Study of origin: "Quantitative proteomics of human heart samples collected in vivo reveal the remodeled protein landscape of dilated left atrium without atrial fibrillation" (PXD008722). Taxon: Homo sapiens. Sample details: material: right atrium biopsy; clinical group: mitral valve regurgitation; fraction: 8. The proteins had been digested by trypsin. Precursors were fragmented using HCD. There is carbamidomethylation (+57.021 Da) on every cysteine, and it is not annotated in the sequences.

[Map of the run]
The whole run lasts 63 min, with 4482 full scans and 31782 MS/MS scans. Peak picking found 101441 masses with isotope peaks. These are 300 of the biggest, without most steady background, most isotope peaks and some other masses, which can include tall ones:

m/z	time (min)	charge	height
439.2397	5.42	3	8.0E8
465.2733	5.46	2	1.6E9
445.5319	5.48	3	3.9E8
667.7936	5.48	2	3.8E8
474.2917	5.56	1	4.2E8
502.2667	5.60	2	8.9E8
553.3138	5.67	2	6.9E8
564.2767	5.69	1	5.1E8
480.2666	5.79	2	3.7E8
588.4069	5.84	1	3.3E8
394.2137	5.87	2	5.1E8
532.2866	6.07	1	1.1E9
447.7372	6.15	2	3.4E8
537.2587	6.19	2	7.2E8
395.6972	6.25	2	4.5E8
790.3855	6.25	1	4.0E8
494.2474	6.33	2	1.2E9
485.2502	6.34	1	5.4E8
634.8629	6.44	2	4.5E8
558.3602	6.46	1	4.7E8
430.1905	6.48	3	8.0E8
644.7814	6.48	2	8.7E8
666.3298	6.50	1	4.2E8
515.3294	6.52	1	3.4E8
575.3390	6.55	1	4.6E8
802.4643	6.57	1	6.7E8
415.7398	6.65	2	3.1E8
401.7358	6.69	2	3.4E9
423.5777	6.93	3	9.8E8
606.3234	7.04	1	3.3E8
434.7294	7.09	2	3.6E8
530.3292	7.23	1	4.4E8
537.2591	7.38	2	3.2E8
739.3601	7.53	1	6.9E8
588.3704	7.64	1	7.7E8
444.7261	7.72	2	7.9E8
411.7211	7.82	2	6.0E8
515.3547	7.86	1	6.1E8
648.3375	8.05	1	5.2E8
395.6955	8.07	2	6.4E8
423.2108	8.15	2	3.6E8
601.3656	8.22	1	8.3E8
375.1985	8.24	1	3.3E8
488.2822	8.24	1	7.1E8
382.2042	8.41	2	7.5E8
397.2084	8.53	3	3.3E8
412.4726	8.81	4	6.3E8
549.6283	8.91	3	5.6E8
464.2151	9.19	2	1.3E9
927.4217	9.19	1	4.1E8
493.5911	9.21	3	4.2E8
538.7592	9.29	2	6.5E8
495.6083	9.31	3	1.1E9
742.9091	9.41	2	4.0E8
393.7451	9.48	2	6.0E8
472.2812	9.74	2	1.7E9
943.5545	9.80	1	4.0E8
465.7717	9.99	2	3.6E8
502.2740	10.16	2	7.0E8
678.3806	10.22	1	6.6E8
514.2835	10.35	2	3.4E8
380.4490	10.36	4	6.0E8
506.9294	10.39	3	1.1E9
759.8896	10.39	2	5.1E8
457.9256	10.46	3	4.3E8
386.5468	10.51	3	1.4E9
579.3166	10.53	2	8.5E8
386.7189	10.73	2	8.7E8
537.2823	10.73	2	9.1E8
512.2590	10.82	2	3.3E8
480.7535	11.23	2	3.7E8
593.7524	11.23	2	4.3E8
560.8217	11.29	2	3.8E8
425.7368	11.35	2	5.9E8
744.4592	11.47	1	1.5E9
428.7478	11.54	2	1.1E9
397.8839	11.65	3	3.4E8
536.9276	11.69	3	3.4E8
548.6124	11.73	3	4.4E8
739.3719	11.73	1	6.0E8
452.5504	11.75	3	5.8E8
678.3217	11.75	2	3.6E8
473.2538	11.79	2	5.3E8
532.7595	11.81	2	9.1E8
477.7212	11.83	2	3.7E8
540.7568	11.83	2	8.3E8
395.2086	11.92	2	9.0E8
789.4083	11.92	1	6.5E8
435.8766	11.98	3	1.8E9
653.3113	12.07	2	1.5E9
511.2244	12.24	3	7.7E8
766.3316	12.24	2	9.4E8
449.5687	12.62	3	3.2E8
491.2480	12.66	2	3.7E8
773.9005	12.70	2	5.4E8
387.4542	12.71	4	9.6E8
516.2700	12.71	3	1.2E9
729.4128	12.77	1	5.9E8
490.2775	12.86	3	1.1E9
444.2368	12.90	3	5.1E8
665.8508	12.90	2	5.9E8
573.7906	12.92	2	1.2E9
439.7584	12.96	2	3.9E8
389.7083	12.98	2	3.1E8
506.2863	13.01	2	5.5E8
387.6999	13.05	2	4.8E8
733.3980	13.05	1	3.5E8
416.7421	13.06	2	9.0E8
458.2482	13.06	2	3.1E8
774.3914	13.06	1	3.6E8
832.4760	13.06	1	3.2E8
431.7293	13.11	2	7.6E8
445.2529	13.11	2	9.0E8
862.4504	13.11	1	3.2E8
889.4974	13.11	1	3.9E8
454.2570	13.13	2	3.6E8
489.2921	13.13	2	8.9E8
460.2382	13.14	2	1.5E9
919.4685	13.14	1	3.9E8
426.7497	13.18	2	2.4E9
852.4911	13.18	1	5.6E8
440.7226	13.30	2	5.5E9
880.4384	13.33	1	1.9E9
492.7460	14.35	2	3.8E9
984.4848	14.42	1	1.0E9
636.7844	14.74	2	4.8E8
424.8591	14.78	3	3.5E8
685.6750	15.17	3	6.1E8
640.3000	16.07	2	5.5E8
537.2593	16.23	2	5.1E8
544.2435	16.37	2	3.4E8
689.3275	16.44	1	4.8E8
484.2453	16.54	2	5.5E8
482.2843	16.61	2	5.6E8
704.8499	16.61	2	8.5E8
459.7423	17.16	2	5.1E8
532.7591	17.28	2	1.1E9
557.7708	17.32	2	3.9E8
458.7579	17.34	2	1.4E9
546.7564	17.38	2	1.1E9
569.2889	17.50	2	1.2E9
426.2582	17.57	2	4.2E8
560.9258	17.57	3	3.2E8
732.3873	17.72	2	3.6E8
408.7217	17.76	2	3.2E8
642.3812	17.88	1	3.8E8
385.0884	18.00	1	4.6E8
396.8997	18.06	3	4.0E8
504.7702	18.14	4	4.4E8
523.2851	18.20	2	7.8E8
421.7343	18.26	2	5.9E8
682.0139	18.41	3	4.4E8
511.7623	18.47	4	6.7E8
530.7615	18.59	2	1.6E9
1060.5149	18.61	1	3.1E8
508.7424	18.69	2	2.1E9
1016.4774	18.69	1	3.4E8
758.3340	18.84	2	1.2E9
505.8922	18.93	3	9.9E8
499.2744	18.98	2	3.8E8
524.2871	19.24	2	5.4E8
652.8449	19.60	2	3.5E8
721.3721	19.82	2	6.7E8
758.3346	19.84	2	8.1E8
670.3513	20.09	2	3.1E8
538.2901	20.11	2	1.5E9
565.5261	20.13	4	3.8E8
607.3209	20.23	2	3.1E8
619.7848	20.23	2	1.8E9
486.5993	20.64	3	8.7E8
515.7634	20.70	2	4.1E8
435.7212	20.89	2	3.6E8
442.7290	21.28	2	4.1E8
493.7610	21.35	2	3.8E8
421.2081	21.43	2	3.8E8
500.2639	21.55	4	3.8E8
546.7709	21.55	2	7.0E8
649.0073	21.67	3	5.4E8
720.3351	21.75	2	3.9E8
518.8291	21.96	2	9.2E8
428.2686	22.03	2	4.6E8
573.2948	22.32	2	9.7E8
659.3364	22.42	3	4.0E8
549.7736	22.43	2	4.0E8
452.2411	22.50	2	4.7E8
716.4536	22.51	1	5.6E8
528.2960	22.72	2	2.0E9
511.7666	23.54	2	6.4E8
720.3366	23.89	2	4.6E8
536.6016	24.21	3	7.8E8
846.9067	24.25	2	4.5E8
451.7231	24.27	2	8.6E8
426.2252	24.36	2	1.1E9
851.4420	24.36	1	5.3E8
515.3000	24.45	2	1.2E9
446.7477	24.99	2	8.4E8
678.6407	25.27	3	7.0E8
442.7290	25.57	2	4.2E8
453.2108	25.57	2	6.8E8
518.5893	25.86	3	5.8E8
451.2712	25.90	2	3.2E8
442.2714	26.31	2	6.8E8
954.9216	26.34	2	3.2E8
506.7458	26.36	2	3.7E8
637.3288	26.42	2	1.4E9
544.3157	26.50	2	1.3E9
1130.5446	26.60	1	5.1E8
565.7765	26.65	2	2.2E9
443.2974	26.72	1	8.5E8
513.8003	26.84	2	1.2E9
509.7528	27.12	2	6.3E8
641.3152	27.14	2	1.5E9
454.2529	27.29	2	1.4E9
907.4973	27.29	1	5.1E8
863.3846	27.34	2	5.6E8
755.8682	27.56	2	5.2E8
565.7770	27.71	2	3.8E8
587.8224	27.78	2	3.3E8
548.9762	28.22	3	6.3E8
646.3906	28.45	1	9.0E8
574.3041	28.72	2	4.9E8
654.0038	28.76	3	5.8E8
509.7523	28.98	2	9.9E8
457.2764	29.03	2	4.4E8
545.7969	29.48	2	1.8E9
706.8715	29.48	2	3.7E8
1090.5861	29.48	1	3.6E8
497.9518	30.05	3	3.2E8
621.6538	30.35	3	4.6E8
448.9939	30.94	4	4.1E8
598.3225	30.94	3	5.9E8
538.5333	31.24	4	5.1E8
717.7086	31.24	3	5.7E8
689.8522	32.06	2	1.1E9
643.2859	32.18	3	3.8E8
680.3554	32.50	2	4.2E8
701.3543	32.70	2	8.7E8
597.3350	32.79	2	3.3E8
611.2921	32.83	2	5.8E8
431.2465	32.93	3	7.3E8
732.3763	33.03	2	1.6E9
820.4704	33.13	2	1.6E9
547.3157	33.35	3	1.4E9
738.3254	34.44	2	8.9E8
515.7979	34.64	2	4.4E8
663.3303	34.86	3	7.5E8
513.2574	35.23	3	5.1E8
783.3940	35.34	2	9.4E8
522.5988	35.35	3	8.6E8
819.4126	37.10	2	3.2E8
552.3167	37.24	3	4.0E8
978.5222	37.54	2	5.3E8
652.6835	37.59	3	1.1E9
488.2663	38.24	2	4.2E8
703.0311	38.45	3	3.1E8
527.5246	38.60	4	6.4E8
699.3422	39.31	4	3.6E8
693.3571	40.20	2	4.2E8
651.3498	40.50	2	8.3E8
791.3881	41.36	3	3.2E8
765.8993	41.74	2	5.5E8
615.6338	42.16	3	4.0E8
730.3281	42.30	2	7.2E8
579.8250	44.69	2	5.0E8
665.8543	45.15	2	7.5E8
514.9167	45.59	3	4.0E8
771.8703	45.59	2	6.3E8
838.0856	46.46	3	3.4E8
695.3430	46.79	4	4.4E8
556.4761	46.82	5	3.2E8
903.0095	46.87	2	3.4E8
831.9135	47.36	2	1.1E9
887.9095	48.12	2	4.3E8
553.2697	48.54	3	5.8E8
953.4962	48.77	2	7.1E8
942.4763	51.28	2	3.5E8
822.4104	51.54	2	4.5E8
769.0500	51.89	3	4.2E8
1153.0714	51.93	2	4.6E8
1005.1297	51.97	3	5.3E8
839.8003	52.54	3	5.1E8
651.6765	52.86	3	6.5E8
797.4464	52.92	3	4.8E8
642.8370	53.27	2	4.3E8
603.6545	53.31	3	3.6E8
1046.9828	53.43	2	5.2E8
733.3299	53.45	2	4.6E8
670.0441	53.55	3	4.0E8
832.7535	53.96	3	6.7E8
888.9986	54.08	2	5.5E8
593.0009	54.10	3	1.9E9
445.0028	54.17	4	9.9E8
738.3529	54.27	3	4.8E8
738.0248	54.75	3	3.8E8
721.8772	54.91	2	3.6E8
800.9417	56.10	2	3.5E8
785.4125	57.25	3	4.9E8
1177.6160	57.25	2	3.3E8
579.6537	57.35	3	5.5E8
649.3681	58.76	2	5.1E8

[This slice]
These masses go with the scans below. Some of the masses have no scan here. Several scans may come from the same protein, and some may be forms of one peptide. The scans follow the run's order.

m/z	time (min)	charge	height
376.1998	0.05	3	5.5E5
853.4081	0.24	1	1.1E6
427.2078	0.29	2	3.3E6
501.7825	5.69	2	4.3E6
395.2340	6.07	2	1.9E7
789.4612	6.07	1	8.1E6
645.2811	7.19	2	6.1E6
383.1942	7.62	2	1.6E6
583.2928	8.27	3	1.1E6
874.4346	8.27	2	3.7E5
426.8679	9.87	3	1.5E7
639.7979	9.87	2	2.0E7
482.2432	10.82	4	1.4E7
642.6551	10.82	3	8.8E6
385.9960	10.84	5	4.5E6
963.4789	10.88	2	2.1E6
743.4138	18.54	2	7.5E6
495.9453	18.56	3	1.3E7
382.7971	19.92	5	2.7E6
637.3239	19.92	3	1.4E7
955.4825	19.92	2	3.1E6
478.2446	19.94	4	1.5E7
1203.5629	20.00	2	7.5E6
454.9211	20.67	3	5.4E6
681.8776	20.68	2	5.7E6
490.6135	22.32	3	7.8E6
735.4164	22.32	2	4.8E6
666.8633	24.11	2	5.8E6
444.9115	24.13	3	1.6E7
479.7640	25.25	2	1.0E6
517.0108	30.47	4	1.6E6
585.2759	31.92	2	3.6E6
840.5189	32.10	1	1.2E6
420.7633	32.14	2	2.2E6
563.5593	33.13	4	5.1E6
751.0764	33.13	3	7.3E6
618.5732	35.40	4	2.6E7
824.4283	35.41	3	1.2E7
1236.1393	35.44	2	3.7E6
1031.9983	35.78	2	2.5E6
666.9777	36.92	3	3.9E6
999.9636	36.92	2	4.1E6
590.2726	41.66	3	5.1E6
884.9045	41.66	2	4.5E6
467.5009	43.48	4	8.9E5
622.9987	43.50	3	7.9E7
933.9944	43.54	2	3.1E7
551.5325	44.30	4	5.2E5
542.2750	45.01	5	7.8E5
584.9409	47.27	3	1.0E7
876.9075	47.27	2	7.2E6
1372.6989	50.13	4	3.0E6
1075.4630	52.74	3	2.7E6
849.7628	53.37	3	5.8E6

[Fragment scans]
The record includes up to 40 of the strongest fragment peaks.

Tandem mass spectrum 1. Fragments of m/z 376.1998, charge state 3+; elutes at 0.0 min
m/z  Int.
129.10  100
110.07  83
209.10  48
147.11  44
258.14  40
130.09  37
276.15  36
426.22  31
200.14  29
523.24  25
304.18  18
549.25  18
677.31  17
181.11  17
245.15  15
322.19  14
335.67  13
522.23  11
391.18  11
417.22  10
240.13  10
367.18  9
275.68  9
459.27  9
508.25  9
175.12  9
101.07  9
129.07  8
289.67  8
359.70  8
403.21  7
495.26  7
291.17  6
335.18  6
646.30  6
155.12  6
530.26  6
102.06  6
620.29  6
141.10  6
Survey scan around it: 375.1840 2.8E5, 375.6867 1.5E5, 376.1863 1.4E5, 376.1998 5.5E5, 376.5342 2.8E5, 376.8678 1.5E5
Interpreted peaks: 147.11 y1, 276.15 y2, 391.18 y3, 549.25 y5, 620.29 y6, 677.31 y7, 403.21 y8++, 495.26 y10++, 209.10 b2, 322.19 b3, 289.67 b6++, 426.22 b9++, 129.10 y1-H2O, 130.09 y1-NH3, 258.14 y2-H2O, 304.18 b3-H2O, 245.15 b5-H2O++, 359.70 b8-H2O++, 417.22 b9-H2O++, 181.11 a2, 101.07 internal-GA-CO, 129.07 internal-GA, 102.06 imm(E), 110.07 imm(H)
Proposed sequence: HALKGAGTN(+0.98)EK
Match confidence: very high

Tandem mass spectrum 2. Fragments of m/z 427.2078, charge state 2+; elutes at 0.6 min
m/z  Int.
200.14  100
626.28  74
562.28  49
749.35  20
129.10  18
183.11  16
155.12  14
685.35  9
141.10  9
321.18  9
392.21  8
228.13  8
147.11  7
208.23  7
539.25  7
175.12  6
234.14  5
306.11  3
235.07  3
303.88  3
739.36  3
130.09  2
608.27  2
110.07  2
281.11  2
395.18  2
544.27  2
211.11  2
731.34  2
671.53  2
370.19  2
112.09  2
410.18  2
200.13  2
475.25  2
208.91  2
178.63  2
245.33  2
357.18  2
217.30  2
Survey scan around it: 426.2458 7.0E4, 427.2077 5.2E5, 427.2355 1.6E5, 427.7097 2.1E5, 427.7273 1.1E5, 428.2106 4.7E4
Interpreted peaks: 147.11 y1, 234.14 y2, 321.18 y3, 392.21 y4, 539.25 y5, 626.28 y6, 739.36 y7, 370.19 y7++, 228.13 b2, 129.10 y1-H2O, 130.09 y1-NH3, 475.25 y5-CH4SO, 562.28 y6-CH4SO, 608.27 y6-H2O, 211.11 b2-NH3, 200.14 a2, 235.07 internal-SM(+15.99), 306.11 internal-SM(+15.99)A
Proposed sequence: NISM(+15.99)ASSK
Match confidence: very high

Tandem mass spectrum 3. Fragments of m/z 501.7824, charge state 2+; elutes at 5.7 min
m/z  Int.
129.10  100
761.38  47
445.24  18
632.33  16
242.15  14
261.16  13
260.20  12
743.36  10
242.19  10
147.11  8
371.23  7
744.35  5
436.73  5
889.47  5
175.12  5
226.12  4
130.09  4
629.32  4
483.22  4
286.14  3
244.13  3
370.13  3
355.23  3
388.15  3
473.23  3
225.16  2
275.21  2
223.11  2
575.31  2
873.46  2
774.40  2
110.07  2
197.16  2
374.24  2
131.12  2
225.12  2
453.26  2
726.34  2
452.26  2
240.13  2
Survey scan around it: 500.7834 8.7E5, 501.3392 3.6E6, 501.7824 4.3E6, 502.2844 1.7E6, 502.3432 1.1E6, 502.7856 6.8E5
Interpreted peaks: 147.11 y1, 261.16 y2, 374.24 y3, 575.31 y5, 632.33 y6, 761.38 y7, 889.47 y8, 445.24 y8++, 242.19 b2, 371.23 b3, 629.32 b6, 129.10 y1-H2O, 130.09 y1-NH3, 244.13 y2-NH3, 743.36 y7-H2O, 744.35 y7-NH3, 436.73 y8-NH3++, 225.16 b2-NH3, 388.15 internal-EGSN
Proposed sequence: LKEGSNINK
Match confidence: very high

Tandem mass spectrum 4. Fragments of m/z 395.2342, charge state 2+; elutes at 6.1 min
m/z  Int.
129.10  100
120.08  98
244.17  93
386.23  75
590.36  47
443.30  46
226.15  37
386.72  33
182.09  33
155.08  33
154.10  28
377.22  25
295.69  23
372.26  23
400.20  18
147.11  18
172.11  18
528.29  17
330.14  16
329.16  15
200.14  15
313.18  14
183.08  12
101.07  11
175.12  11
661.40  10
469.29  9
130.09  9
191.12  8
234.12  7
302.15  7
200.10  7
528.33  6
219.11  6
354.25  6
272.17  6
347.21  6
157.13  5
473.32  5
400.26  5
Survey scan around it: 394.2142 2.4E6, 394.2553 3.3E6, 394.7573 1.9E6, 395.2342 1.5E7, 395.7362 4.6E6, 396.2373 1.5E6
Interpreted peaks: 147.11 y1, 244.17 y2, 372.26 y3, 443.30 y4, 590.36 y5, 295.69 y5++, 661.40 y6, 200.10 b2, 129.10 y1-H2O, 130.09 y1-NH3, 226.15 y2-H2O, 354.25 y3-H2O, 182.09 b2-H2O, 183.08 b2-NH3, 329.16 b3-H2O, 330.14 b3-NH3, 400.20 b4-H2O, 528.29 b5-H2O, 313.18 b6-H2O++, 101.07 a1, 172.11 a2, 386.23 p-H2O++, 386.72 p-NH3++, 191.12 internal-AF-CO, 200.14 internal-AK, 219.11 internal-AF, 347.21 internal-FAK, 120.08 imm(F)
Proposed sequence: QAFAKPK
Match confidence: very high

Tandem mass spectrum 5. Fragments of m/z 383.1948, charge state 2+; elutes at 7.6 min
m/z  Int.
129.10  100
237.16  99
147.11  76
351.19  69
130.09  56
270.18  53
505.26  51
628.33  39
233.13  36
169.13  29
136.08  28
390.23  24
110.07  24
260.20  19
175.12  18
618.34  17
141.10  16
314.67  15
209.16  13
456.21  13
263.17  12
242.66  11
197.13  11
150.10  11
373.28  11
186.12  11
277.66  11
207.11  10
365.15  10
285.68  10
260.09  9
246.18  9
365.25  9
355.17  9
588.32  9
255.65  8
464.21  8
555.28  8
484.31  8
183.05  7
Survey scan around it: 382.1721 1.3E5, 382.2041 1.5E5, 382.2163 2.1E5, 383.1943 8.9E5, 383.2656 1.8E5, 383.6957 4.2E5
Interpreted peaks: 147.11 y1, 246.18 y2, 390.23 y4, 505.26 y5, 618.34 y6, 129.10 y1-H2O, 130.09 y1-NH3, 197.13 b2-CH4SO, 456.21 b5-CH4SO, 555.28 b6-CH4SO, 233.13 a2, 351.19 p-CH4SO++, 260.09 internal-DGS
Proposed sequence: M(+15.99)LDGSVK
Match confidence: very high

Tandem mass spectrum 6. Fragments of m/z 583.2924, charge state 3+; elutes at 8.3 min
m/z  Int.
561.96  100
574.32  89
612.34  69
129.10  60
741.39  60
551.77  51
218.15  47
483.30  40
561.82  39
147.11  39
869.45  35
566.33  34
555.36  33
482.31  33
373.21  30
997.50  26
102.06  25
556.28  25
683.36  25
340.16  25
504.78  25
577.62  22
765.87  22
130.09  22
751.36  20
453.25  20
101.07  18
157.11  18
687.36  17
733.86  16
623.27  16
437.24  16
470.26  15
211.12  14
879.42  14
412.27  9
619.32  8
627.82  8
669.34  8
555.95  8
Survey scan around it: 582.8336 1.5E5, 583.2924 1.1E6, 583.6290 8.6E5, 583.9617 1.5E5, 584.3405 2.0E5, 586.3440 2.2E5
Interpreted peaks: 147.11 y1, 218.15 y2, 623.27 y5, 751.36 y6, 879.42 y7, 412.27 b4, 483.30 b5, 612.34 b6, 741.39 b7, 869.45 b8, 997.50 b9, 627.82 b11++, 765.87 b13++, 129.10 y1-H2O, 130.09 y1-NH3, 687.36 y6-CH4SO, 211.12 b2-NH3, 619.32 b11-NH3++, 561.96 p-CH4SO+++, 577.62 p-NH3+++, 101.07 imm(Q), 102.06 imm(E)
Proposed sequence: ARLAAEEQQKEM(+15.99)EAK
Match confidence: very high

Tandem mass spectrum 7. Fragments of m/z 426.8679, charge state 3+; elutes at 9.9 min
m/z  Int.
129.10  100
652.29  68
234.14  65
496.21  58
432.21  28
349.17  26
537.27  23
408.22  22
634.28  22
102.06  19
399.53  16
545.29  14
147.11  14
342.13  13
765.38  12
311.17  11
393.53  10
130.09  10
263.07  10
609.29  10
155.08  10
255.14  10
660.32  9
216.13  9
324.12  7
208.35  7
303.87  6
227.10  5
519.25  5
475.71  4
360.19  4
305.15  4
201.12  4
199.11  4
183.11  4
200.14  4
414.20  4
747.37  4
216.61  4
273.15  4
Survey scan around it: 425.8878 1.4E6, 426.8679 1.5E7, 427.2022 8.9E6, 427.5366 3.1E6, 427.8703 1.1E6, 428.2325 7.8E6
Interpreted peaks: 147.11 y1, 234.14 y2, 349.17 y3, 496.21 y4, 609.29 y5, 305.15 y5++, 475.71 y8++, 129.10 y1-H2O, 130.09 y1-NH3, 216.13 y2-H2O, 432.21 y4-CH4SO, 545.29 y5-CH4SO, 273.15 y5-CH4SO++, 660.32 y6-CH4SO, 311.17 b3-H2O, 408.22 b4-H2O, 537.27 b5-H2O, 652.29 b6-H2O, 765.38 b7-H2O, 102.06 a1, 199.11 internal-PE-CO, 200.14 internal-AK, 227.10 internal-PE, 263.07 internal-M(+15.99)D, 324.12 internal-PED-H2O, 342.13 internal-PED
Proposed sequence: EAKPEDLM(+15.99)DSK
Match confidence: high
Other candidates: EAKPDELM(+15.99)DSK [very low]
More than one sequence is compatible with the scan.

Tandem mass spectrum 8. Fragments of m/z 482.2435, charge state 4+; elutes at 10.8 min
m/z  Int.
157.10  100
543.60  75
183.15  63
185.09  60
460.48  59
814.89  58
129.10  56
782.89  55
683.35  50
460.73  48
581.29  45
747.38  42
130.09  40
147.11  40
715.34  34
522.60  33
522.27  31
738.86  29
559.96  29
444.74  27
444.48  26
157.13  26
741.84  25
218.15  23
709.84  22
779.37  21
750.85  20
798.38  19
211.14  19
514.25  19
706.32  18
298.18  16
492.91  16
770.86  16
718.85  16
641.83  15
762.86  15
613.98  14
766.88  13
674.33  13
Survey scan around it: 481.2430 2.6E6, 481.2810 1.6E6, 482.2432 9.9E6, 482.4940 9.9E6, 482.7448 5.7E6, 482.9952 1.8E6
Interpreted peaks: 147.11 y1, 218.15 y2, 641.83 y10++, 715.34 y11++, 779.37 y12++, 814.89 y13++, 543.60 y13+++, 581.29 y14+++, 460.48 y15++++, 185.09 b2, 298.18 b3, 129.10 y1-H2O, 130.09 y1-NH3, 683.35 y11-CH4SO++, 747.38 y12-CH4SO++, 770.86 y12-NH3++, 782.89 y13-CH4SO++, 157.10 a2, 183.15 internal-PL-CO, 211.14 internal-PL, 460.73 y15++++ isotope
Proposed sequence: SPLAQM(+15.99)EEERREHVAK
Match confidence: high

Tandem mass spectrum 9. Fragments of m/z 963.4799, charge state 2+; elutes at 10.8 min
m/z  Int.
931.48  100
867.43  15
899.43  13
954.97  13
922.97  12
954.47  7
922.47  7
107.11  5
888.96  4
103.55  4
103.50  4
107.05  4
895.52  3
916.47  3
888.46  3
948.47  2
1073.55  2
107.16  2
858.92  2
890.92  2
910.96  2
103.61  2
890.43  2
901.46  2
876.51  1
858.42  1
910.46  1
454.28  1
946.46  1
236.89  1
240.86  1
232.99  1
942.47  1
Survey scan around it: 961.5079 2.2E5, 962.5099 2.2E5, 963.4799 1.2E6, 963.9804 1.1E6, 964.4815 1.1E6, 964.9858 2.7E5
Interpreted peaks: 454.28 y4, 895.52 y7, 890.43 b15++, 910.96 y15-H2O++, 931.48 p-CH4SO++, 954.47 p-H2O++, 954.97 p-NH3++
Proposed sequence: SPLAQM(+15.99)EEERREHVAK
Match confidence: low

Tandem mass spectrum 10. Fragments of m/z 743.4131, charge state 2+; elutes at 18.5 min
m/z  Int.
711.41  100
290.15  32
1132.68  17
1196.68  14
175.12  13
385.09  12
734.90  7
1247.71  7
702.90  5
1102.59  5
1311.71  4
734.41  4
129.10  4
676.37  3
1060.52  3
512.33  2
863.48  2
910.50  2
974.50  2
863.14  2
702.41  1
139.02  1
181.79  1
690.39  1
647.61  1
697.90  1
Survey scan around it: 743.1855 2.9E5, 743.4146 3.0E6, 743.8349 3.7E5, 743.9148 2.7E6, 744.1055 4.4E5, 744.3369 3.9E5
Interpreted peaks: 175.12 y1, 290.15 y2, 974.50 y8, 512.33 b4, 1196.68 b10, 1311.71 b11, 910.50 y8-CH4SO, 1132.68 b10-CH4SO, 1247.71 b11-CH4SO, 711.41 p-CH4SO++, 734.41 p-H2O++, 734.90 p-NH3++
Proposed sequence: KQVRPM(+15.99)LLVDDR
Match confidence: high

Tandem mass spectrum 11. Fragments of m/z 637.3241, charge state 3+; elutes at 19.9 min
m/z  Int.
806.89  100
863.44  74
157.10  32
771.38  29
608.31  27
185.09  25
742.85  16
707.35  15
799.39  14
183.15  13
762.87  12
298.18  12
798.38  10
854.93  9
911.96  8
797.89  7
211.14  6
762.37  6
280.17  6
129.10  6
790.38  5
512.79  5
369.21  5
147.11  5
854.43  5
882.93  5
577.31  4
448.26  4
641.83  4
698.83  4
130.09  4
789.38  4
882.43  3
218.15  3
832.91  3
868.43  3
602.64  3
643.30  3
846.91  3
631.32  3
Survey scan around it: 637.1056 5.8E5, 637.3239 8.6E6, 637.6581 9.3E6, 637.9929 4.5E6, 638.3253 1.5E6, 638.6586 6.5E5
Relative to scan 8, this peptide measures about 15.99 Da lighter. Shared peaks include that scan's b2, b3, y1, y2 and y10++. Shifted by that mass, divided by the ion's charge: that scan's y11++ to 707.35, y12++ to 771.38, y13++ to 806.89.
Interpreted peaks: 147.11 y1, 218.15 y2, 448.26 y7++, 512.79 y8++, 577.31 y9++, 641.83 y10++, 707.35 y11++, 771.38 y12++, 806.89 y13++, 863.44 y14++, 911.96 y15++, 608.31 y15+++, 185.09 b2, 298.18 b3, 369.21 b4, 846.91 b14++, 882.43 b15++, 129.10 y1-H2O, 130.09 y1-NH3, 762.37 y12-H2O++, 762.87 y12-NH3++, 797.89 y13-H2O++, 798.38 y13-NH3++, 854.43 y14-H2O++, 854.93 y14-NH3++, 280.17 b3-H2O, 157.10 a2, 631.32 p-H2O+++, 183.15 internal-PL-CO, 211.14 internal-PL, 882.93 b15++ isotope
Proposed sequence: SPLAQMEEERREHVAK
Match confidence: very high

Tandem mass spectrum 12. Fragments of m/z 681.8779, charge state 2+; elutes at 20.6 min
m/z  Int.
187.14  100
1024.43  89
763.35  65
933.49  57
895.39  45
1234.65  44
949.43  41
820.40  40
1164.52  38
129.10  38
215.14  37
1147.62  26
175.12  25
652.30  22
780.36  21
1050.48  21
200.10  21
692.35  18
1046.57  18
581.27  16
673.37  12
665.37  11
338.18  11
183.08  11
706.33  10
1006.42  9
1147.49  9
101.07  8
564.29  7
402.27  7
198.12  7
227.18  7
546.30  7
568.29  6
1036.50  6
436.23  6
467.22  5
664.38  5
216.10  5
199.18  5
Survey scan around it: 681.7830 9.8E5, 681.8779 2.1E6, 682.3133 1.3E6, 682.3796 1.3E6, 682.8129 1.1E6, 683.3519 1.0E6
Interpreted peaks: 175.12 y1, 436.23 y3, 564.29 y4, 692.35 y5, 820.40 y6, 933.49 y7, 1046.57 y8, 1147.62 y9, 1234.65 y10, 198.12 b2-H2O, 673.37 p-NH3++, 101.07 imm(Q)
Proposed sequence: KSTILQQQFNR
Match confidence: very high
Likely interfering peptide: AQNTWGCGNSLR (2+), giving 200.10 b2, 546.30 y5, 706.33 y6, 763.35 y7, 949.43 y8, 1050.48 y9, 1164.52 y10

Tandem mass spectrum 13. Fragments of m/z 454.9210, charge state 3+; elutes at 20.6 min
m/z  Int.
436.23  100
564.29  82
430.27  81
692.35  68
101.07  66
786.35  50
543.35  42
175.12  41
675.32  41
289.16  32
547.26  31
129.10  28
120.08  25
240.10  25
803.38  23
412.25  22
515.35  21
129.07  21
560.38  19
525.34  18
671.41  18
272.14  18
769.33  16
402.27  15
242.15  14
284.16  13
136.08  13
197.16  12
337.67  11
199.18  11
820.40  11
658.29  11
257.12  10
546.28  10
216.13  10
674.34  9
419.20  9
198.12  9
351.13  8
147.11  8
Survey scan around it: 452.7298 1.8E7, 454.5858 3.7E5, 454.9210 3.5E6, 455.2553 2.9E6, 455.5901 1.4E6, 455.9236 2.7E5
The same neutral mass as scan 12, at another charge and at about the same time. Shared peaks include that scan's y1, y3, y4, y5 and y6.
Interpreted peaks: 175.12 y1, 289.16 y2, 436.23 y3, 564.29 y4, 692.35 y5, 820.40 y6, 216.13 b2, 430.27 b4, 543.35 b5, 671.41 b6, 272.14 y2-NH3, 419.20 y3-NH3, 546.28 y4-H2O, 547.26 y4-NH3, 675.32 y5-NH3, 803.38 y6-NH3, 198.12 b2-H2O, 412.25 b4-H2O, 525.34 b5-H2O, 402.27 a4, 515.35 a5, 242.15 internal-LQ, 257.12 internal-QQ, 101.07 imm(Q), 120.08 imm(F)
Proposed sequence: KSTILQQQFNR
Match confidence: very high

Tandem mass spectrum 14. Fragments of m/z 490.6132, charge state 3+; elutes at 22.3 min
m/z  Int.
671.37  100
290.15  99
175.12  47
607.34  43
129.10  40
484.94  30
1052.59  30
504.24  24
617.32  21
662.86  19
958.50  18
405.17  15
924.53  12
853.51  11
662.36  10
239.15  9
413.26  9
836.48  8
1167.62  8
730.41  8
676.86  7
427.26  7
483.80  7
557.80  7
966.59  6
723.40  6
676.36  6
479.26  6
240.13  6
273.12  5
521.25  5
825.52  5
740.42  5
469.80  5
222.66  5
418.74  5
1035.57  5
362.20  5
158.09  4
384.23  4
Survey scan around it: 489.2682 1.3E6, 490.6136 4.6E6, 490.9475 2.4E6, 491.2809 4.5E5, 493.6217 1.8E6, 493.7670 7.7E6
Compared with scan 10, this peptide measures about 15.99 Da lighter. Shared peaks include scan 10's y1 and y2. Shifted by that mass: scan 10's y8 to 958.50.
Interpreted peaks: 175.12 y1, 290.15 y2, 405.17 y3, 504.24 y4, 617.32 y5, 730.41 y6, 958.50 y8, 557.80 y9++, 607.34 y10++, 671.37 y11++, 740.42 b6, 853.51 b7, 427.26 b7++, 966.59 b8, 483.80 b8++, 158.09 y1-NH3, 273.12 y2-NH3, 662.36 y11-H2O++, 662.86 y11-NH3++, 239.15 b2-H2O, 240.13 b2-NH3, 723.40 b6-NH3, 362.20 b6-NH3++, 836.48 b7-NH3, 418.74 b7-NH3++, 484.94 p-NH3+++, 384.23 internal-QVR
Proposed sequence: KQVRPMLLVDDR
Match confidence: very high

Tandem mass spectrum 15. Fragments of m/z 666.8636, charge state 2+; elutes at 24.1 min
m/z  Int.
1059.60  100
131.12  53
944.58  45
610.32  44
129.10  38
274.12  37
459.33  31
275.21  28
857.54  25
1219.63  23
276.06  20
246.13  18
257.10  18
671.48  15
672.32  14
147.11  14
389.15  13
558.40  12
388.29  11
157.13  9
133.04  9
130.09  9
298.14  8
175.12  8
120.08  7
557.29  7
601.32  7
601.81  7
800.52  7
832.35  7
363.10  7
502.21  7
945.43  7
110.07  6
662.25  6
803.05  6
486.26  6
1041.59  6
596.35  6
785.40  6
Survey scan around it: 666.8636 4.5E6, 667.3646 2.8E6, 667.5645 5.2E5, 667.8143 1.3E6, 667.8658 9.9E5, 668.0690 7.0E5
Interpreted peaks: 147.11 y1, 275.21 y2, 388.29 y3, 459.33 y4, 558.40 y5, 671.48 y6, 800.52 y7, 857.54 y8, 944.58 y9, 1059.60 y10, 1219.63 y11, 610.32 y11++, 274.12 b2, 389.15 b3, 662.25 b6, 945.43 b9, 129.10 y1-H2O, 130.09 y1-NH3, 1041.59 y10-H2O, 601.32 y11-H2O++, 601.81 y11-NH3++, 246.13 a2, 276.06 internal-CD, 363.10 internal-CDS, 133.04 imm(C(cam))
Proposed sequence: LCDSGELVAIKK
Match confidence: very high

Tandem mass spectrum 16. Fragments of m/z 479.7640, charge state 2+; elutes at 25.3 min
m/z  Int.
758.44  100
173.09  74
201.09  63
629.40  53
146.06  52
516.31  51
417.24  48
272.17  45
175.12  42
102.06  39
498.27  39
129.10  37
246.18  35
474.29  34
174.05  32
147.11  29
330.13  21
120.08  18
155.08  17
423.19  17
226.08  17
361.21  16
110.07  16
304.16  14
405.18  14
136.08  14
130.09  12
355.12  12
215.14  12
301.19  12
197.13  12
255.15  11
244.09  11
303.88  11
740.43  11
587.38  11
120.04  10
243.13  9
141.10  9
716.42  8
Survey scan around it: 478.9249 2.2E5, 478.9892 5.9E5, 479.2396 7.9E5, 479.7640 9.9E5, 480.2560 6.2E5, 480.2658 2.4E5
Interpreted peaks: 175.12 y1, 304.16 y2, 417.24 y3, 516.31 y4, 629.40 y5, 758.44 y6, 201.09 b2, 330.13 b3, 740.43 y6-H2O, 173.09 a2, 215.14 internal-EL-CO, 243.13 internal-EL, 102.06 imm(E)
Proposed sequence: AEELVLER
Match confidence: very high

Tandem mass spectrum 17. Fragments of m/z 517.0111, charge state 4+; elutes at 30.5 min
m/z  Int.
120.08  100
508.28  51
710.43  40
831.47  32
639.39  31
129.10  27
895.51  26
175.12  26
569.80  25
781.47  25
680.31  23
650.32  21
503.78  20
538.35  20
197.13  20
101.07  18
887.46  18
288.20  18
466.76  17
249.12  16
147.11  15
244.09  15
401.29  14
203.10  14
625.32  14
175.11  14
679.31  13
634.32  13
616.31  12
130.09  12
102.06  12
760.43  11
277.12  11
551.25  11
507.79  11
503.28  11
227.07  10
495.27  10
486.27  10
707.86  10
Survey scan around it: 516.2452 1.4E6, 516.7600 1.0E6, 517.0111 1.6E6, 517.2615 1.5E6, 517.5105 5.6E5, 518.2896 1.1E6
Interpreted peaks: 175.12 y1, 288.20 y2, 401.29 y3, 538.35 y4, 639.39 y5, 710.43 y6, 781.47 y7, 895.51 y8, 569.80 y10++, 634.32 y11++, 707.86 y12++, 551.25 b5, 650.32 b6, 503.28 y9-H2O++, 503.78 y9-NH3++, 625.32 y11-H2O++, 244.09 internal-DQ, 249.12 internal-FE-CO, 277.12 internal-FE, 101.07 imm(Q), 102.06 imm(E), 120.08 imm(F)
Proposed sequence: TKM(+15.99)SSVFEDQNAATHLIR at M+1
Match confidence: very high

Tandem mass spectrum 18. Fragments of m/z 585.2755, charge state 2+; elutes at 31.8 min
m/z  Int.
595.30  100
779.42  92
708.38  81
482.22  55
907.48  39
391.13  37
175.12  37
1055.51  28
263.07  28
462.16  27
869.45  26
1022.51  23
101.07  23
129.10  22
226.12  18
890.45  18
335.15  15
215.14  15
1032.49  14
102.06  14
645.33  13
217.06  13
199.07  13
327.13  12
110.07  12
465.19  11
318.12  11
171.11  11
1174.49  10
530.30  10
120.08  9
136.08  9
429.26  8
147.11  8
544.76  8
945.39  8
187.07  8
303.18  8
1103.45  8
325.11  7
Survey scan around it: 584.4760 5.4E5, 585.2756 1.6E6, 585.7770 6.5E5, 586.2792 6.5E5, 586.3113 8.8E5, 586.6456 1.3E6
Interpreted peaks: 175.12 y1, 335.15 y2, 482.22 y3, 595.30 y4, 708.38 y5, 779.42 y6, 907.48 y7, 1022.51 y8, 263.07 b2, 391.13 b3, 462.16 b4, 318.12 y2-NH3, 465.19 y3-NH3, 890.45 y7-NH3, 199.07 b2-CH4SO, 327.13 b3-CH4SO, 101.07 imm(Q), 120.08 imm(F)
Proposed sequence: M(+15.99)DQAIIFCR
Match confidence: very high

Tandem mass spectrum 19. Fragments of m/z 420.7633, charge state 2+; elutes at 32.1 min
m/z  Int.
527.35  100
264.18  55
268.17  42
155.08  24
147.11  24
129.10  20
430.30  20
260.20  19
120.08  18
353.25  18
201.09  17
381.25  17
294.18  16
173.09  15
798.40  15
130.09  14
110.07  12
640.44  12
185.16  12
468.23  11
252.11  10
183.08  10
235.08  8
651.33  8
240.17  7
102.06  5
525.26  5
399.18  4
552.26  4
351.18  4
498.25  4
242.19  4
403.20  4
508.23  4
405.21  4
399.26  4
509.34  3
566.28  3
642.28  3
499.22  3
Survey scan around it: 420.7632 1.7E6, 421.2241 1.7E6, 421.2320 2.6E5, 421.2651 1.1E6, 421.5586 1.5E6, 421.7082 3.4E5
Interpreted peaks: 147.11 y1, 260.20 y2, 430.30 y4, 527.35 y5, 264.18 y5++, 640.44 y6, 201.09 b2, 129.10 y1-H2O, 130.09 y1-NH3, 242.19 y2-H2O, 183.08 b2-H2O, 102.06 a1, 173.09 a2, 155.08 internal-PG, 268.17 internal-LPG, 381.25 internal-LPGI
Proposed sequence: EALPGIIK
Match confidence: very high

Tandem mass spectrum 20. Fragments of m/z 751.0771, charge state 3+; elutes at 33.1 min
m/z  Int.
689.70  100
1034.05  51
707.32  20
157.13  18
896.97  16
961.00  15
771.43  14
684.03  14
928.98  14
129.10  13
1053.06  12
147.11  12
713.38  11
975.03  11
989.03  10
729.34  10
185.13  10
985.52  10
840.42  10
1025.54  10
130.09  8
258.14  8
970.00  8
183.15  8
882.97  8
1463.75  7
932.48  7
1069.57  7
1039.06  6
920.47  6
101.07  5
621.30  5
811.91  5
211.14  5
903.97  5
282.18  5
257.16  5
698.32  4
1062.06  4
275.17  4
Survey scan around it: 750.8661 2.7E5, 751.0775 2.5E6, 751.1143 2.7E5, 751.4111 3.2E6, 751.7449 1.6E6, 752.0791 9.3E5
Interpreted peaks: 147.11 y1, 275.17 y2, 771.43 y14++, 928.98 y17++, 985.52 y18++, 1034.05 y19++, 689.70 y19+++, 1069.57 y20++, 185.13 b2, 282.18 b3, 903.97 b17++, 932.48 b18++, 989.03 b19++, 1053.06 b20++, 129.10 y1-H2O, 130.09 y1-NH3, 257.16 y2-H2O, 258.14 y2-NH3, 713.38 y13-NH3++, 920.47 y17-NH3++, 1025.54 y19-NH3++, 157.13 a2, 183.15 internal-PL-CO, 211.14 internal-PL, 101.07 imm(Q)
Proposed sequence: LAPLAEDVRGNLRGNTEGLQK
Match confidence: high

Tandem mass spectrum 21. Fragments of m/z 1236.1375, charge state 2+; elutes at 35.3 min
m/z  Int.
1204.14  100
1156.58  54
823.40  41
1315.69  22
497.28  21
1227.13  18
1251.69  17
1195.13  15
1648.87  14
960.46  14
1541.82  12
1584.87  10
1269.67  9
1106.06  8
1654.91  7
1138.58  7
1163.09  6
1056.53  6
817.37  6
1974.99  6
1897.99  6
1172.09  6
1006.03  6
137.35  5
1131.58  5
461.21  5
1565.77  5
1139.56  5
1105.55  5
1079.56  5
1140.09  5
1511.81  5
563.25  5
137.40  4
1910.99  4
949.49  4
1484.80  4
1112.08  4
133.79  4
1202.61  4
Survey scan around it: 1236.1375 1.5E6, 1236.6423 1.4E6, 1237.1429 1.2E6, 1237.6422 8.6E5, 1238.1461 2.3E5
Interpreted peaks: 497.28 y4, 823.40 y7, 960.46 y8, 1156.58 y10, 1269.67 y11, 1484.80 y13, 1541.82 y14, 1654.91 y15, 1897.99 y18, 949.49 y18++, 1006.03 y19++, 1079.56 y20++, 461.21 b4, 817.37 b8, 1202.61 b12, 1315.69 b13, 1511.81 b15, 1648.87 b16, 1974.99 b19, 1056.53 b20++, 1106.06 b21++, 1163.09 b22++, 1138.58 y10-H2O, 1139.56 y10-NH3, 1251.69 b13-CH4SO, 1584.87 b16-CH4SO, 1910.99 b19-CH4SO, 1204.14 p-CH4SO++, 1227.13 p-H2O++, 563.25 internal-PNDHV
Proposed sequence: AIEM(+15.99)LGGELGSKIPVHPNDHVNK
Match confidence: very high

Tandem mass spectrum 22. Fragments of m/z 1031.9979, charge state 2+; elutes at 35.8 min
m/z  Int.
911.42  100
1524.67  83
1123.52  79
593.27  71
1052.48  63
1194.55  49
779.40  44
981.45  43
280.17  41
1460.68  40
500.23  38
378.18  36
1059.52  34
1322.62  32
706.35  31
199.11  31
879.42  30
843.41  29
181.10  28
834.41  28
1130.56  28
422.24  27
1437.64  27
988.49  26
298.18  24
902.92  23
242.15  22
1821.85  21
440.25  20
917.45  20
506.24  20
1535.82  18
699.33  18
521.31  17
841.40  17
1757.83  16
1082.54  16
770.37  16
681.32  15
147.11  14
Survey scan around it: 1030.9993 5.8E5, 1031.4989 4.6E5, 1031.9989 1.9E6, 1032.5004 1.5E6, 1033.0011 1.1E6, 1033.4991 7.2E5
Interpreted peaks: 147.11 y1, 378.18 y3, 506.24 y4, 593.27 y5, 706.35 y6, 834.41 y7, 981.45 y8, 1052.48 y9, 1123.52 y10, 1194.55 y11, 1322.62 y12, 1437.64 y13, 1524.67 y14, 1821.85 y17, 911.42 y17++, 242.15 b3, 440.25 b5, 1082.54 b12, 917.45 y8-CH4SO, 988.49 y9-CH4SO, 1059.52 y10-CH4SO, 1130.56 y11-CH4SO, 1460.68 y14-CH4SO, 879.42 y17-CH4SO++, 902.92 y17-NH3++, 422.24 b5-H2O, 521.31 b6-H2O, 181.10 internal-PT-H2O, 199.11 internal-PT, 280.17 internal-VPT-H2O, 298.18 internal-VPT, 500.23 internal-PTVSD
Proposed sequence: AAVPTVSDQAAAM(+15.99)QLSQCAK
Match confidence: very high

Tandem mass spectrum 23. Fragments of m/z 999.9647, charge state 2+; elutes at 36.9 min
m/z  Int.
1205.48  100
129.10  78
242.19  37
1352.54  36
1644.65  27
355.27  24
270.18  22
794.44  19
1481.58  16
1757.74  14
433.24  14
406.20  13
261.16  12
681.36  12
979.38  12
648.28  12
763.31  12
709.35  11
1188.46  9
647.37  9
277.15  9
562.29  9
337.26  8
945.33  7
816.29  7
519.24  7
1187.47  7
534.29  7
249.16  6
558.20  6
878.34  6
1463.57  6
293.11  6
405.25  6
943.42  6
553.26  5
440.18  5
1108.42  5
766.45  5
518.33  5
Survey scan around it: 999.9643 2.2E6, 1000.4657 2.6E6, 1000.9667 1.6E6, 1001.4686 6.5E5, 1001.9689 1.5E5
Interpreted peaks: 261.16 y2, 519.24 y4, 648.28 y5, 763.31 y6, 878.34 y7, 979.38 y8, 1108.42 y9, 1205.48 y10, 1352.54 y11, 1481.58 y12, 1644.65 y13, 1757.74 y14, 943.42 y15++, 242.19 b2, 355.27 b3, 518.33 b4, 647.37 b5, 794.44 b6, 129.10 y1-H2O, 1187.47 y10-H2O, 1188.46 y10-NH3, 1463.57 y12-H2O, 337.26 b3-H2O, 766.45 a6, 249.16 internal-IY-CO, 277.15 internal-IY, 293.11 internal-YE, 405.25 internal-KIY, 406.20 internal-IYE, 440.18 internal-YEF, 534.29 internal-KIYE, 553.26 internal-IYEF, 558.20 internal-PETDD
Proposed sequence: IKIYEFPETDDEEENK
Match confidence: very high

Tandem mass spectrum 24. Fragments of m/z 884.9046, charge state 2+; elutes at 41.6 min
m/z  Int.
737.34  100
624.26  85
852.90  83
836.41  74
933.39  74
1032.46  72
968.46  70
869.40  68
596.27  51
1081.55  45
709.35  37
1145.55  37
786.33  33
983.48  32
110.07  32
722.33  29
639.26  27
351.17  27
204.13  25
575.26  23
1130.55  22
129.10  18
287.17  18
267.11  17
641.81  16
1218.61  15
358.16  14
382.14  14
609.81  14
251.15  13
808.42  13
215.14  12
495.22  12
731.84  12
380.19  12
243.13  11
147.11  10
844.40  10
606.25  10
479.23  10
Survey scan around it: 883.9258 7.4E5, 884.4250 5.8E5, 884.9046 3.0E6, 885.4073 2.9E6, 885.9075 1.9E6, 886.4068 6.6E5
Interpreted peaks: 147.11 y1, 204.13 y2, 351.17 y3, 479.23 y4, 639.26 y5, 786.33 y6, 933.39 y7, 1032.46 y8, 1145.55 y9, 641.81 y10++, 243.13 b2, 358.16 b3, 624.26 b5, 737.34 b6, 836.41 b7, 983.48 b8, 1130.55 b9, 129.10 y1-H2O, 287.17 y3-CH4SO, 575.26 y5-CH4SO, 722.33 y6-CH4SO, 869.40 y7-CH4SO, 968.46 y8-CH4SO, 1081.55 y9-CH4SO, 1218.61 y10-CH4SO, 609.81 y10-CH4SO++, 606.25 b5-H2O, 215.14 a2, 596.27 a5, 709.35 a6, 808.42 a7, 852.90 p-CH4SO++, 251.15 internal-HL, 267.11 internal-EH, 380.19 internal-EHL, 382.14 internal-DEH, 495.22 internal-DEHL, 110.07 imm(H)
Proposed sequence: LEDEHLVFFCQM(+15.99)GK
Match confidence: very high

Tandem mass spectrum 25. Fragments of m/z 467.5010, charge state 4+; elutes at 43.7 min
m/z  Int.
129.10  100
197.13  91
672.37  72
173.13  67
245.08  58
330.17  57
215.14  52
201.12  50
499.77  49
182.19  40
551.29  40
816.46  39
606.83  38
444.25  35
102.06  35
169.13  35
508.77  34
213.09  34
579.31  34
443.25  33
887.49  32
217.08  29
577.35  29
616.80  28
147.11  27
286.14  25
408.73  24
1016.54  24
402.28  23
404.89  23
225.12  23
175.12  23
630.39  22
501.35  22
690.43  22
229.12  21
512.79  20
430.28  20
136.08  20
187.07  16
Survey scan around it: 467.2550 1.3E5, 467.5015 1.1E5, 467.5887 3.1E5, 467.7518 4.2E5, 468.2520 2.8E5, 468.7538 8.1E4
Interpreted peaks: 175.12 y1, 402.28 y3, 501.35 y4, 630.39 y5, 816.46 y7, 408.73 y7++, 887.49 y8, 444.25 y8++, 1016.54 y9, 508.77 y9++, 606.83 y11++, 404.89 y11+++, 201.12 b2, 330.17 b3, 443.25 b4, 499.77 y9-H2O++, 173.13 a2, 169.13 internal-PV-CO, 187.07 internal-GE, 197.13 internal-PV, 213.09 internal-PD, 229.12 internal-VE, 102.06 imm(E)
Proposed sequence: TVEIPDPVEAGEEVKVR
Match confidence: very high

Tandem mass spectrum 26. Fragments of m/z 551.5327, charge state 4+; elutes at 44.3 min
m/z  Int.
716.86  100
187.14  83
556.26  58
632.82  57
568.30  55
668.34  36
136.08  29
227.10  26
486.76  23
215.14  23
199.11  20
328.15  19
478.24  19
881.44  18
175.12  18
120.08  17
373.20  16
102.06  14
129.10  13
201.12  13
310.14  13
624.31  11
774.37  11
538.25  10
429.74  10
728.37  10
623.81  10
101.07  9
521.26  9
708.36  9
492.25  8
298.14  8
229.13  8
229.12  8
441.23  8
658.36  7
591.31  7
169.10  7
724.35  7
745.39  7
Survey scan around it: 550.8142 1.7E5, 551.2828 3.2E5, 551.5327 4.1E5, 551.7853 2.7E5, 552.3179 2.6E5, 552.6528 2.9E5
Interpreted peaks: 175.12 y1, 658.36 y5, 745.39 y6, 373.20 y6++, 429.74 y7++, 486.76 y8++, 568.30 y9++, 632.82 y10++, 668.34 y11++, 716.86 y12++, 478.24 y12+++, 774.37 y13++, 881.44 y15++, 215.14 b2, 441.23 b4, 728.37 y6-NH3, 623.81 y10-H2O++, 187.14 a2, 169.10 internal-PA, 199.11 internal-PE-CO, 201.12 internal-IS, 227.10 internal-PE, 229.12 internal-LD, 298.14 internal-PAE, 310.14 internal-PET-H2O, 328.15 internal-PET, 556.26 internal-PETLD, 102.06 imm(E), 136.08 imm(Y), 624.31 y10-H2O++ isotope
Proposed sequence: TLPETLDPAEYNISPETRR at M+1
Match confidence: very high

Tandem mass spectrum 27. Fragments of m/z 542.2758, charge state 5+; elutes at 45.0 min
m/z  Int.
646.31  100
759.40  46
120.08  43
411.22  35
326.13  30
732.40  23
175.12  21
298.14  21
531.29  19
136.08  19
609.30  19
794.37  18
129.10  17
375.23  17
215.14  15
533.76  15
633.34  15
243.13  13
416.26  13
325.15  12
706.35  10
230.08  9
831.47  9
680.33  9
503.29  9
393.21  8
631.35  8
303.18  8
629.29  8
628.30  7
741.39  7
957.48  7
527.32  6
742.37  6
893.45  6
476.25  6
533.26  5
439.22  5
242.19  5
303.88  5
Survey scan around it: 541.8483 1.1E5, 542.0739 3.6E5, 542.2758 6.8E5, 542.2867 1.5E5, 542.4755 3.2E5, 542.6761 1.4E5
Interpreted peaks: 175.12 y1, 375.23 y3, 503.29 y4, 631.35 y6, 957.48 y8, 706.35 y12++, 243.13 b2, 215.14 a2, 120.08 imm(F), 136.08 imm(Y)
Proposed sequence: IEYDTFGELKVPNDKYYGAQTVR at M+1
Match confidence: high

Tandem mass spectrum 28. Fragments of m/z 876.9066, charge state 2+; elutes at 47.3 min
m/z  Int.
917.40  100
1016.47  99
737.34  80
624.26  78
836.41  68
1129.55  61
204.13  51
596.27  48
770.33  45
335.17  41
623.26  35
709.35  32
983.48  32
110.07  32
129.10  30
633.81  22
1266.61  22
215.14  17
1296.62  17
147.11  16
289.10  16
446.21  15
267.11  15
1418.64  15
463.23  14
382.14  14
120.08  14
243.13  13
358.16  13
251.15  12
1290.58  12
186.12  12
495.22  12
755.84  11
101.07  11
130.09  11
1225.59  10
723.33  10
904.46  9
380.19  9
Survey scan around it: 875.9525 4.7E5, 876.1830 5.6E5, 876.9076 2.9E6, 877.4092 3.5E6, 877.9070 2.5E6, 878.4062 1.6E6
Compared with scan 24, the neutral mass is about 16.00 Da lighter. Recurring here: scan 24's b2, b3, b5, b6, b7, b8, y1 and y2. Shifted by that mass: scan 24's y3 to 335.17, y4 to 463.23, y5 to 623.26, y6 to 770.33, y7 to 917.40.
Interpreted peaks: 147.11 y1, 204.13 y2, 335.17 y3, 463.23 y4, 623.26 y5, 770.33 y6, 917.40 y7, 1016.47 y8, 1129.55 y9, 1266.61 y10, 633.81 y10++, 755.84 y12++, 243.13 b2, 358.16 b3, 624.26 b5, 737.34 b6, 836.41 b7, 983.48 b8, 1290.58 b10, 1418.64 b11, 129.10 y1-H2O, 130.09 y1-NH3, 186.12 y2-H2O, 446.21 y4-NH3, 215.14 a2, 596.27 a5, 709.35 a6, 251.15 internal-HL, 267.11 internal-EH, 289.10 internal-CQ, 380.19 internal-EHL, 382.14 internal-DEH, 495.22 internal-DEHL, 101.07 imm(Q), 110.07 imm(H), 120.08 imm(F)
Proposed sequence: LEDEHLVFFCQMGK
Match confidence: very high

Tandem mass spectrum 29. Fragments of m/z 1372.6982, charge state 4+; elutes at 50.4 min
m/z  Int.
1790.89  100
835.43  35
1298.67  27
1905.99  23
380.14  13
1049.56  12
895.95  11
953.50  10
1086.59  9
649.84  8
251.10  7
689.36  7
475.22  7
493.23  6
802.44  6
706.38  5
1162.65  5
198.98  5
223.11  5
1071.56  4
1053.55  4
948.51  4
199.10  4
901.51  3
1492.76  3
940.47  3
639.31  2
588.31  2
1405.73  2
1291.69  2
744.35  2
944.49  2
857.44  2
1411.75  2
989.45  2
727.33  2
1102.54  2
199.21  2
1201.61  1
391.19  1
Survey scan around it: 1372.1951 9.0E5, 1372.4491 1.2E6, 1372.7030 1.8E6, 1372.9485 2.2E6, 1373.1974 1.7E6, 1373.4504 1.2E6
Interpreted peaks: no ion series assigned
Proposed sequence: unknown

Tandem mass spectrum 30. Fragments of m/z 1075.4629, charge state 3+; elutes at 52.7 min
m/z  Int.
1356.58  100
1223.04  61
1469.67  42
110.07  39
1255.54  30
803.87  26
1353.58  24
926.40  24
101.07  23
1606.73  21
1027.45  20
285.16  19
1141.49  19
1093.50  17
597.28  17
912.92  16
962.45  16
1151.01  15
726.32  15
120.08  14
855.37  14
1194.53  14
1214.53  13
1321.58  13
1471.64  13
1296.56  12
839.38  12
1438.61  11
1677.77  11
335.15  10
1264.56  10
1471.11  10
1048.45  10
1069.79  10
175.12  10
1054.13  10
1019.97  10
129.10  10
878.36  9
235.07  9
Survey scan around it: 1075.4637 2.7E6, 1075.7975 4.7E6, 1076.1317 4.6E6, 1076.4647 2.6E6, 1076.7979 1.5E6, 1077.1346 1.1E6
Interpreted peaks: 175.12 y1, 335.15 y2, 597.28 y4, 726.32 y5, 855.37 y6, 926.40 y7, 1027.45 y8, 1141.49 y9, 1255.54 y10, 1356.58 y11, 1469.67 y12, 1606.73 y13, 803.87 y13++, 1677.77 y14, 839.38 y14++, 912.92 y15++, 962.45 y16++, 1019.97 y17++, 1093.50 y18++, 1151.01 y19++, 1194.53 y20++, 1223.04 y21++, 1296.56 y22++, 1353.58 y23++, 285.16 b3, 878.36 b16++, 1214.53 y21-NH3++, 1264.56 y22-CH4SO++, 1321.58 y23-CH4SO++, 129.10 a2, 1054.13 p-CH4SO+++, 1069.79 p-NH3+++, 235.07 internal-SM(+15.99), 101.07 imm(Q), 110.07 imm(H), 120.08 imm(F)
Proposed sequence: VGQSM(+15.99)NM(+15.99)GSDFDVFAHITNNTAEEYVCR
Match confidence: very high

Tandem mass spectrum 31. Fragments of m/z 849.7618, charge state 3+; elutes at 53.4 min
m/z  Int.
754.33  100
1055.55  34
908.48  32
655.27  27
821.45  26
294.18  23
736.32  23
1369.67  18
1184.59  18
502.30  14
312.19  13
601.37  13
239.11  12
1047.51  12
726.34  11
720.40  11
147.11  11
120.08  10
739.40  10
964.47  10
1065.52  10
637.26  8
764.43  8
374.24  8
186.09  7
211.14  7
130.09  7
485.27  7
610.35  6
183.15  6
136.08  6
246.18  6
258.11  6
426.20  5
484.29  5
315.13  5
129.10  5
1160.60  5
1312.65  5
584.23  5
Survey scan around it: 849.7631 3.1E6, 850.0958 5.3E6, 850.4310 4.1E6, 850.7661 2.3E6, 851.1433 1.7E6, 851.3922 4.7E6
Interpreted peaks: 147.11 y1, 246.18 y2, 374.24 y3, 502.30 y4, 601.37 y5, 764.43 y6, 821.45 y7, 908.48 y8, 1055.55 y9, 1184.59 y10, 1312.65 y11, 1369.67 y12, 239.11 b2, 584.23 b5, 655.27 b6, 754.33 b7, 426.20 b8++, 964.47 b9, 1065.52 b10, 129.10 y1-H2O, 130.09 y1-NH3, 484.29 y4-H2O, 485.27 y4-NH3, 637.26 b6-H2O, 736.32 b7-H2O, 1047.51 b10-H2O, 1160.60 b11-H2O, 726.34 a7, 183.15 internal-PL-CO, 186.09 internal-GQ, 211.14 internal-PL, 258.11 internal-QE, 294.18 internal-PLT-H2O, 312.19 internal-PLT, 315.13 internal-GQE, 610.35 internal-PLTLGQ, 120.08 imm(F), 136.08 imm(Y)
Proposed sequence: THTQ(+0.98)DAVPLTLGQEFSGYVQQVK
Match confidence: high

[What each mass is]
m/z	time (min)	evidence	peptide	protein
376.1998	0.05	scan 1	HALKGAGTN(+0.98)EK	ANXA5
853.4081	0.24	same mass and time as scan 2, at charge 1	NISM(+15.99)ASSK	TLN2
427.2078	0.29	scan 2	NISM(+15.99)ASSK	TLN2
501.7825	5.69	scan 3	LKEGSNINK	KIF13A (or a close relative)
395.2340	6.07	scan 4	QAFAKPK	TWF2
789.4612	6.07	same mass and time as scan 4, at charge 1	QAFAKPK	TWF2
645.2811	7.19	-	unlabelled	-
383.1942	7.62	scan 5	M(+15.99)LDGSVK	TLN2
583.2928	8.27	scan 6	ARLAAEEQQKEM(+15.99)EAK	PDE1C
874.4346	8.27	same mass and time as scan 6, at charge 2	ARLAAEEQQKEM(+15.99)EAK	PDE1C
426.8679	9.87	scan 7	EAKPEDLM(+15.99)DSK	VAPB
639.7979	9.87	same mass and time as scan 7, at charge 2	EAKPEDLM(+15.99)DSK	VAPB
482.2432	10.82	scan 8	SPLAQM(+15.99)EEERREHVAK	SEPTIN7
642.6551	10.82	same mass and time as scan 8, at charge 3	SPLAQM(+15.99)EEERREHVAK	SEPTIN7
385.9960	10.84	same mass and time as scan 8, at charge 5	SPLAQM(+15.99)EEERREHVAK	SEPTIN7
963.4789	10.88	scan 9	SPLAQM(+15.99)EEERREHVAK (uncertain)	SEPTIN7, if the peptide is right
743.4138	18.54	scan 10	KQVRPM(+15.99)LLVDDR	HDHD2
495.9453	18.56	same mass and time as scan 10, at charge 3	KQVRPM(+15.99)LLVDDR	HDHD2
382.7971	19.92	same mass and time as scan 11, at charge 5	SPLAQMEEERREHVAK	SEPTIN7
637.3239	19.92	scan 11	SPLAQMEEERREHVAK	SEPTIN7
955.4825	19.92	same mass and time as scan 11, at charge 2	SPLAQMEEERREHVAK	SEPTIN7
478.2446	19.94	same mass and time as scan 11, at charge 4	SPLAQMEEERREHVAK	SEPTIN7
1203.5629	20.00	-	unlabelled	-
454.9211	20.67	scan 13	KSTILQQQFNR	TLN2
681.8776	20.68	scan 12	KSTILQQQFNR	TLN2
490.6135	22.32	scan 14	KQVRPMLLVDDR	HDHD2
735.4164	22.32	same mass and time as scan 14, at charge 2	KQVRPMLLVDDR	HDHD2
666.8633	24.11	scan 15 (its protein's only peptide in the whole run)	LCDSGELVAIKK	GSK3B (rests on one peptide)
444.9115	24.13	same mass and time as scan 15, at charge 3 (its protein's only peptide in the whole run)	LCDSGELVAIKK	GSK3B (rests on one peptide)
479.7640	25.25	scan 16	AEELVLER	TGM2
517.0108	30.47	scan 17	TKM(+15.99)SSVFEDQNAATHLIR at M+1	PDP1
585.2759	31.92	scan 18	M(+15.99)DQAIIFCR	DDX1
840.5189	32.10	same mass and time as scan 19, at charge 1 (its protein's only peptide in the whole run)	EALPGIIK	GALNT16 (rests on one peptide)
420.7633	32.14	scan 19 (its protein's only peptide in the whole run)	EALPGIIK	GALNT16 (rests on one peptide)
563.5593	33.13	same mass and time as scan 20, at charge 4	LAPLAEDVRGNLRGNTEGLQK	APOA4
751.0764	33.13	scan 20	LAPLAEDVRGNLRGNTEGLQK	APOA4
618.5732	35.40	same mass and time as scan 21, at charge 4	AIEM(+15.99)LGGELGSKIPVHPNDHVNK	FH
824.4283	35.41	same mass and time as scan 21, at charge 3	AIEM(+15.99)LGGELGSKIPVHPNDHVNK	FH
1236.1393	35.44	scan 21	AIEM(+15.99)LGGELGSKIPVHPNDHVNK	FH
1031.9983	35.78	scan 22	AAVPTVSDQAAAM(+15.99)QLSQCAK	TLN2
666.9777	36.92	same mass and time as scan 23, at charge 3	IKIYEFPETDDEEENK	SEPTIN7
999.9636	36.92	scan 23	IKIYEFPETDDEEENK	SEPTIN7
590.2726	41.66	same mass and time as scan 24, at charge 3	LEDEHLVFFCQM(+15.99)GK	TSTD1
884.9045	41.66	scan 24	LEDEHLVFFCQM(+15.99)GK	TSTD1
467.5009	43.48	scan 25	TVEIPDPVEAGEEVKVR	TGM2
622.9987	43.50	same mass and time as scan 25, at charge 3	TVEIPDPVEAGEEVKVR	TGM2
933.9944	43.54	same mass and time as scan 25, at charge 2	TVEIPDPVEAGEEVKVR	TGM2
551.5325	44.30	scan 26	TLPETLDPAEYNISPETRR at M+1	NDUFB4
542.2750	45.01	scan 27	IEYDTFGELKVPNDKYYGAQTVR at M+1	FH
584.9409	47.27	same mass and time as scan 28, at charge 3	LEDEHLVFFCQMGK	TSTD1
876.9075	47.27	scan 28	LEDEHLVFFCQMGK	TSTD1
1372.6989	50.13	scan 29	unlabelled	-
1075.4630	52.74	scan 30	VGQSM(+15.99)NM(+15.99)GSDFDVFAHITNNTAEEYVCR	TGM2
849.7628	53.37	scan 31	THTQ(+0.98)DAVPLTLGQEFSGYVQQVK	FH

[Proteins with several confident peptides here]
- Scans 2, 5, 12, 13 and 22: 4 peptides of Talin-2 (TLN2, Q9Y4G6). These scans cover residues 94-100, 431-441, 1008-1027 and 1309-1316 of its 2542 residues.
- Scans 8, 11 and 23: 2 peptides of Septin-7 (SEPTIN7, Q16181). These scans cover residues 220-235 and 334-349 of its 437 residues. Scan 9 may belong here too.
- Scans 16, 25 and 30: 3 peptides of Protein-glutamine gamma-glutamyltransferase 2 (TGM2, P21980). These scans cover residues 2-9, 479-506 and 635-651 of its 687 residues.
- Scans 21, 27 and 31: 3 peptides of Fumarate hydratase, mitochondrial (FH, P07954). These scans cover residues 52-74, 161-183 and 234-256 of its 510 residues.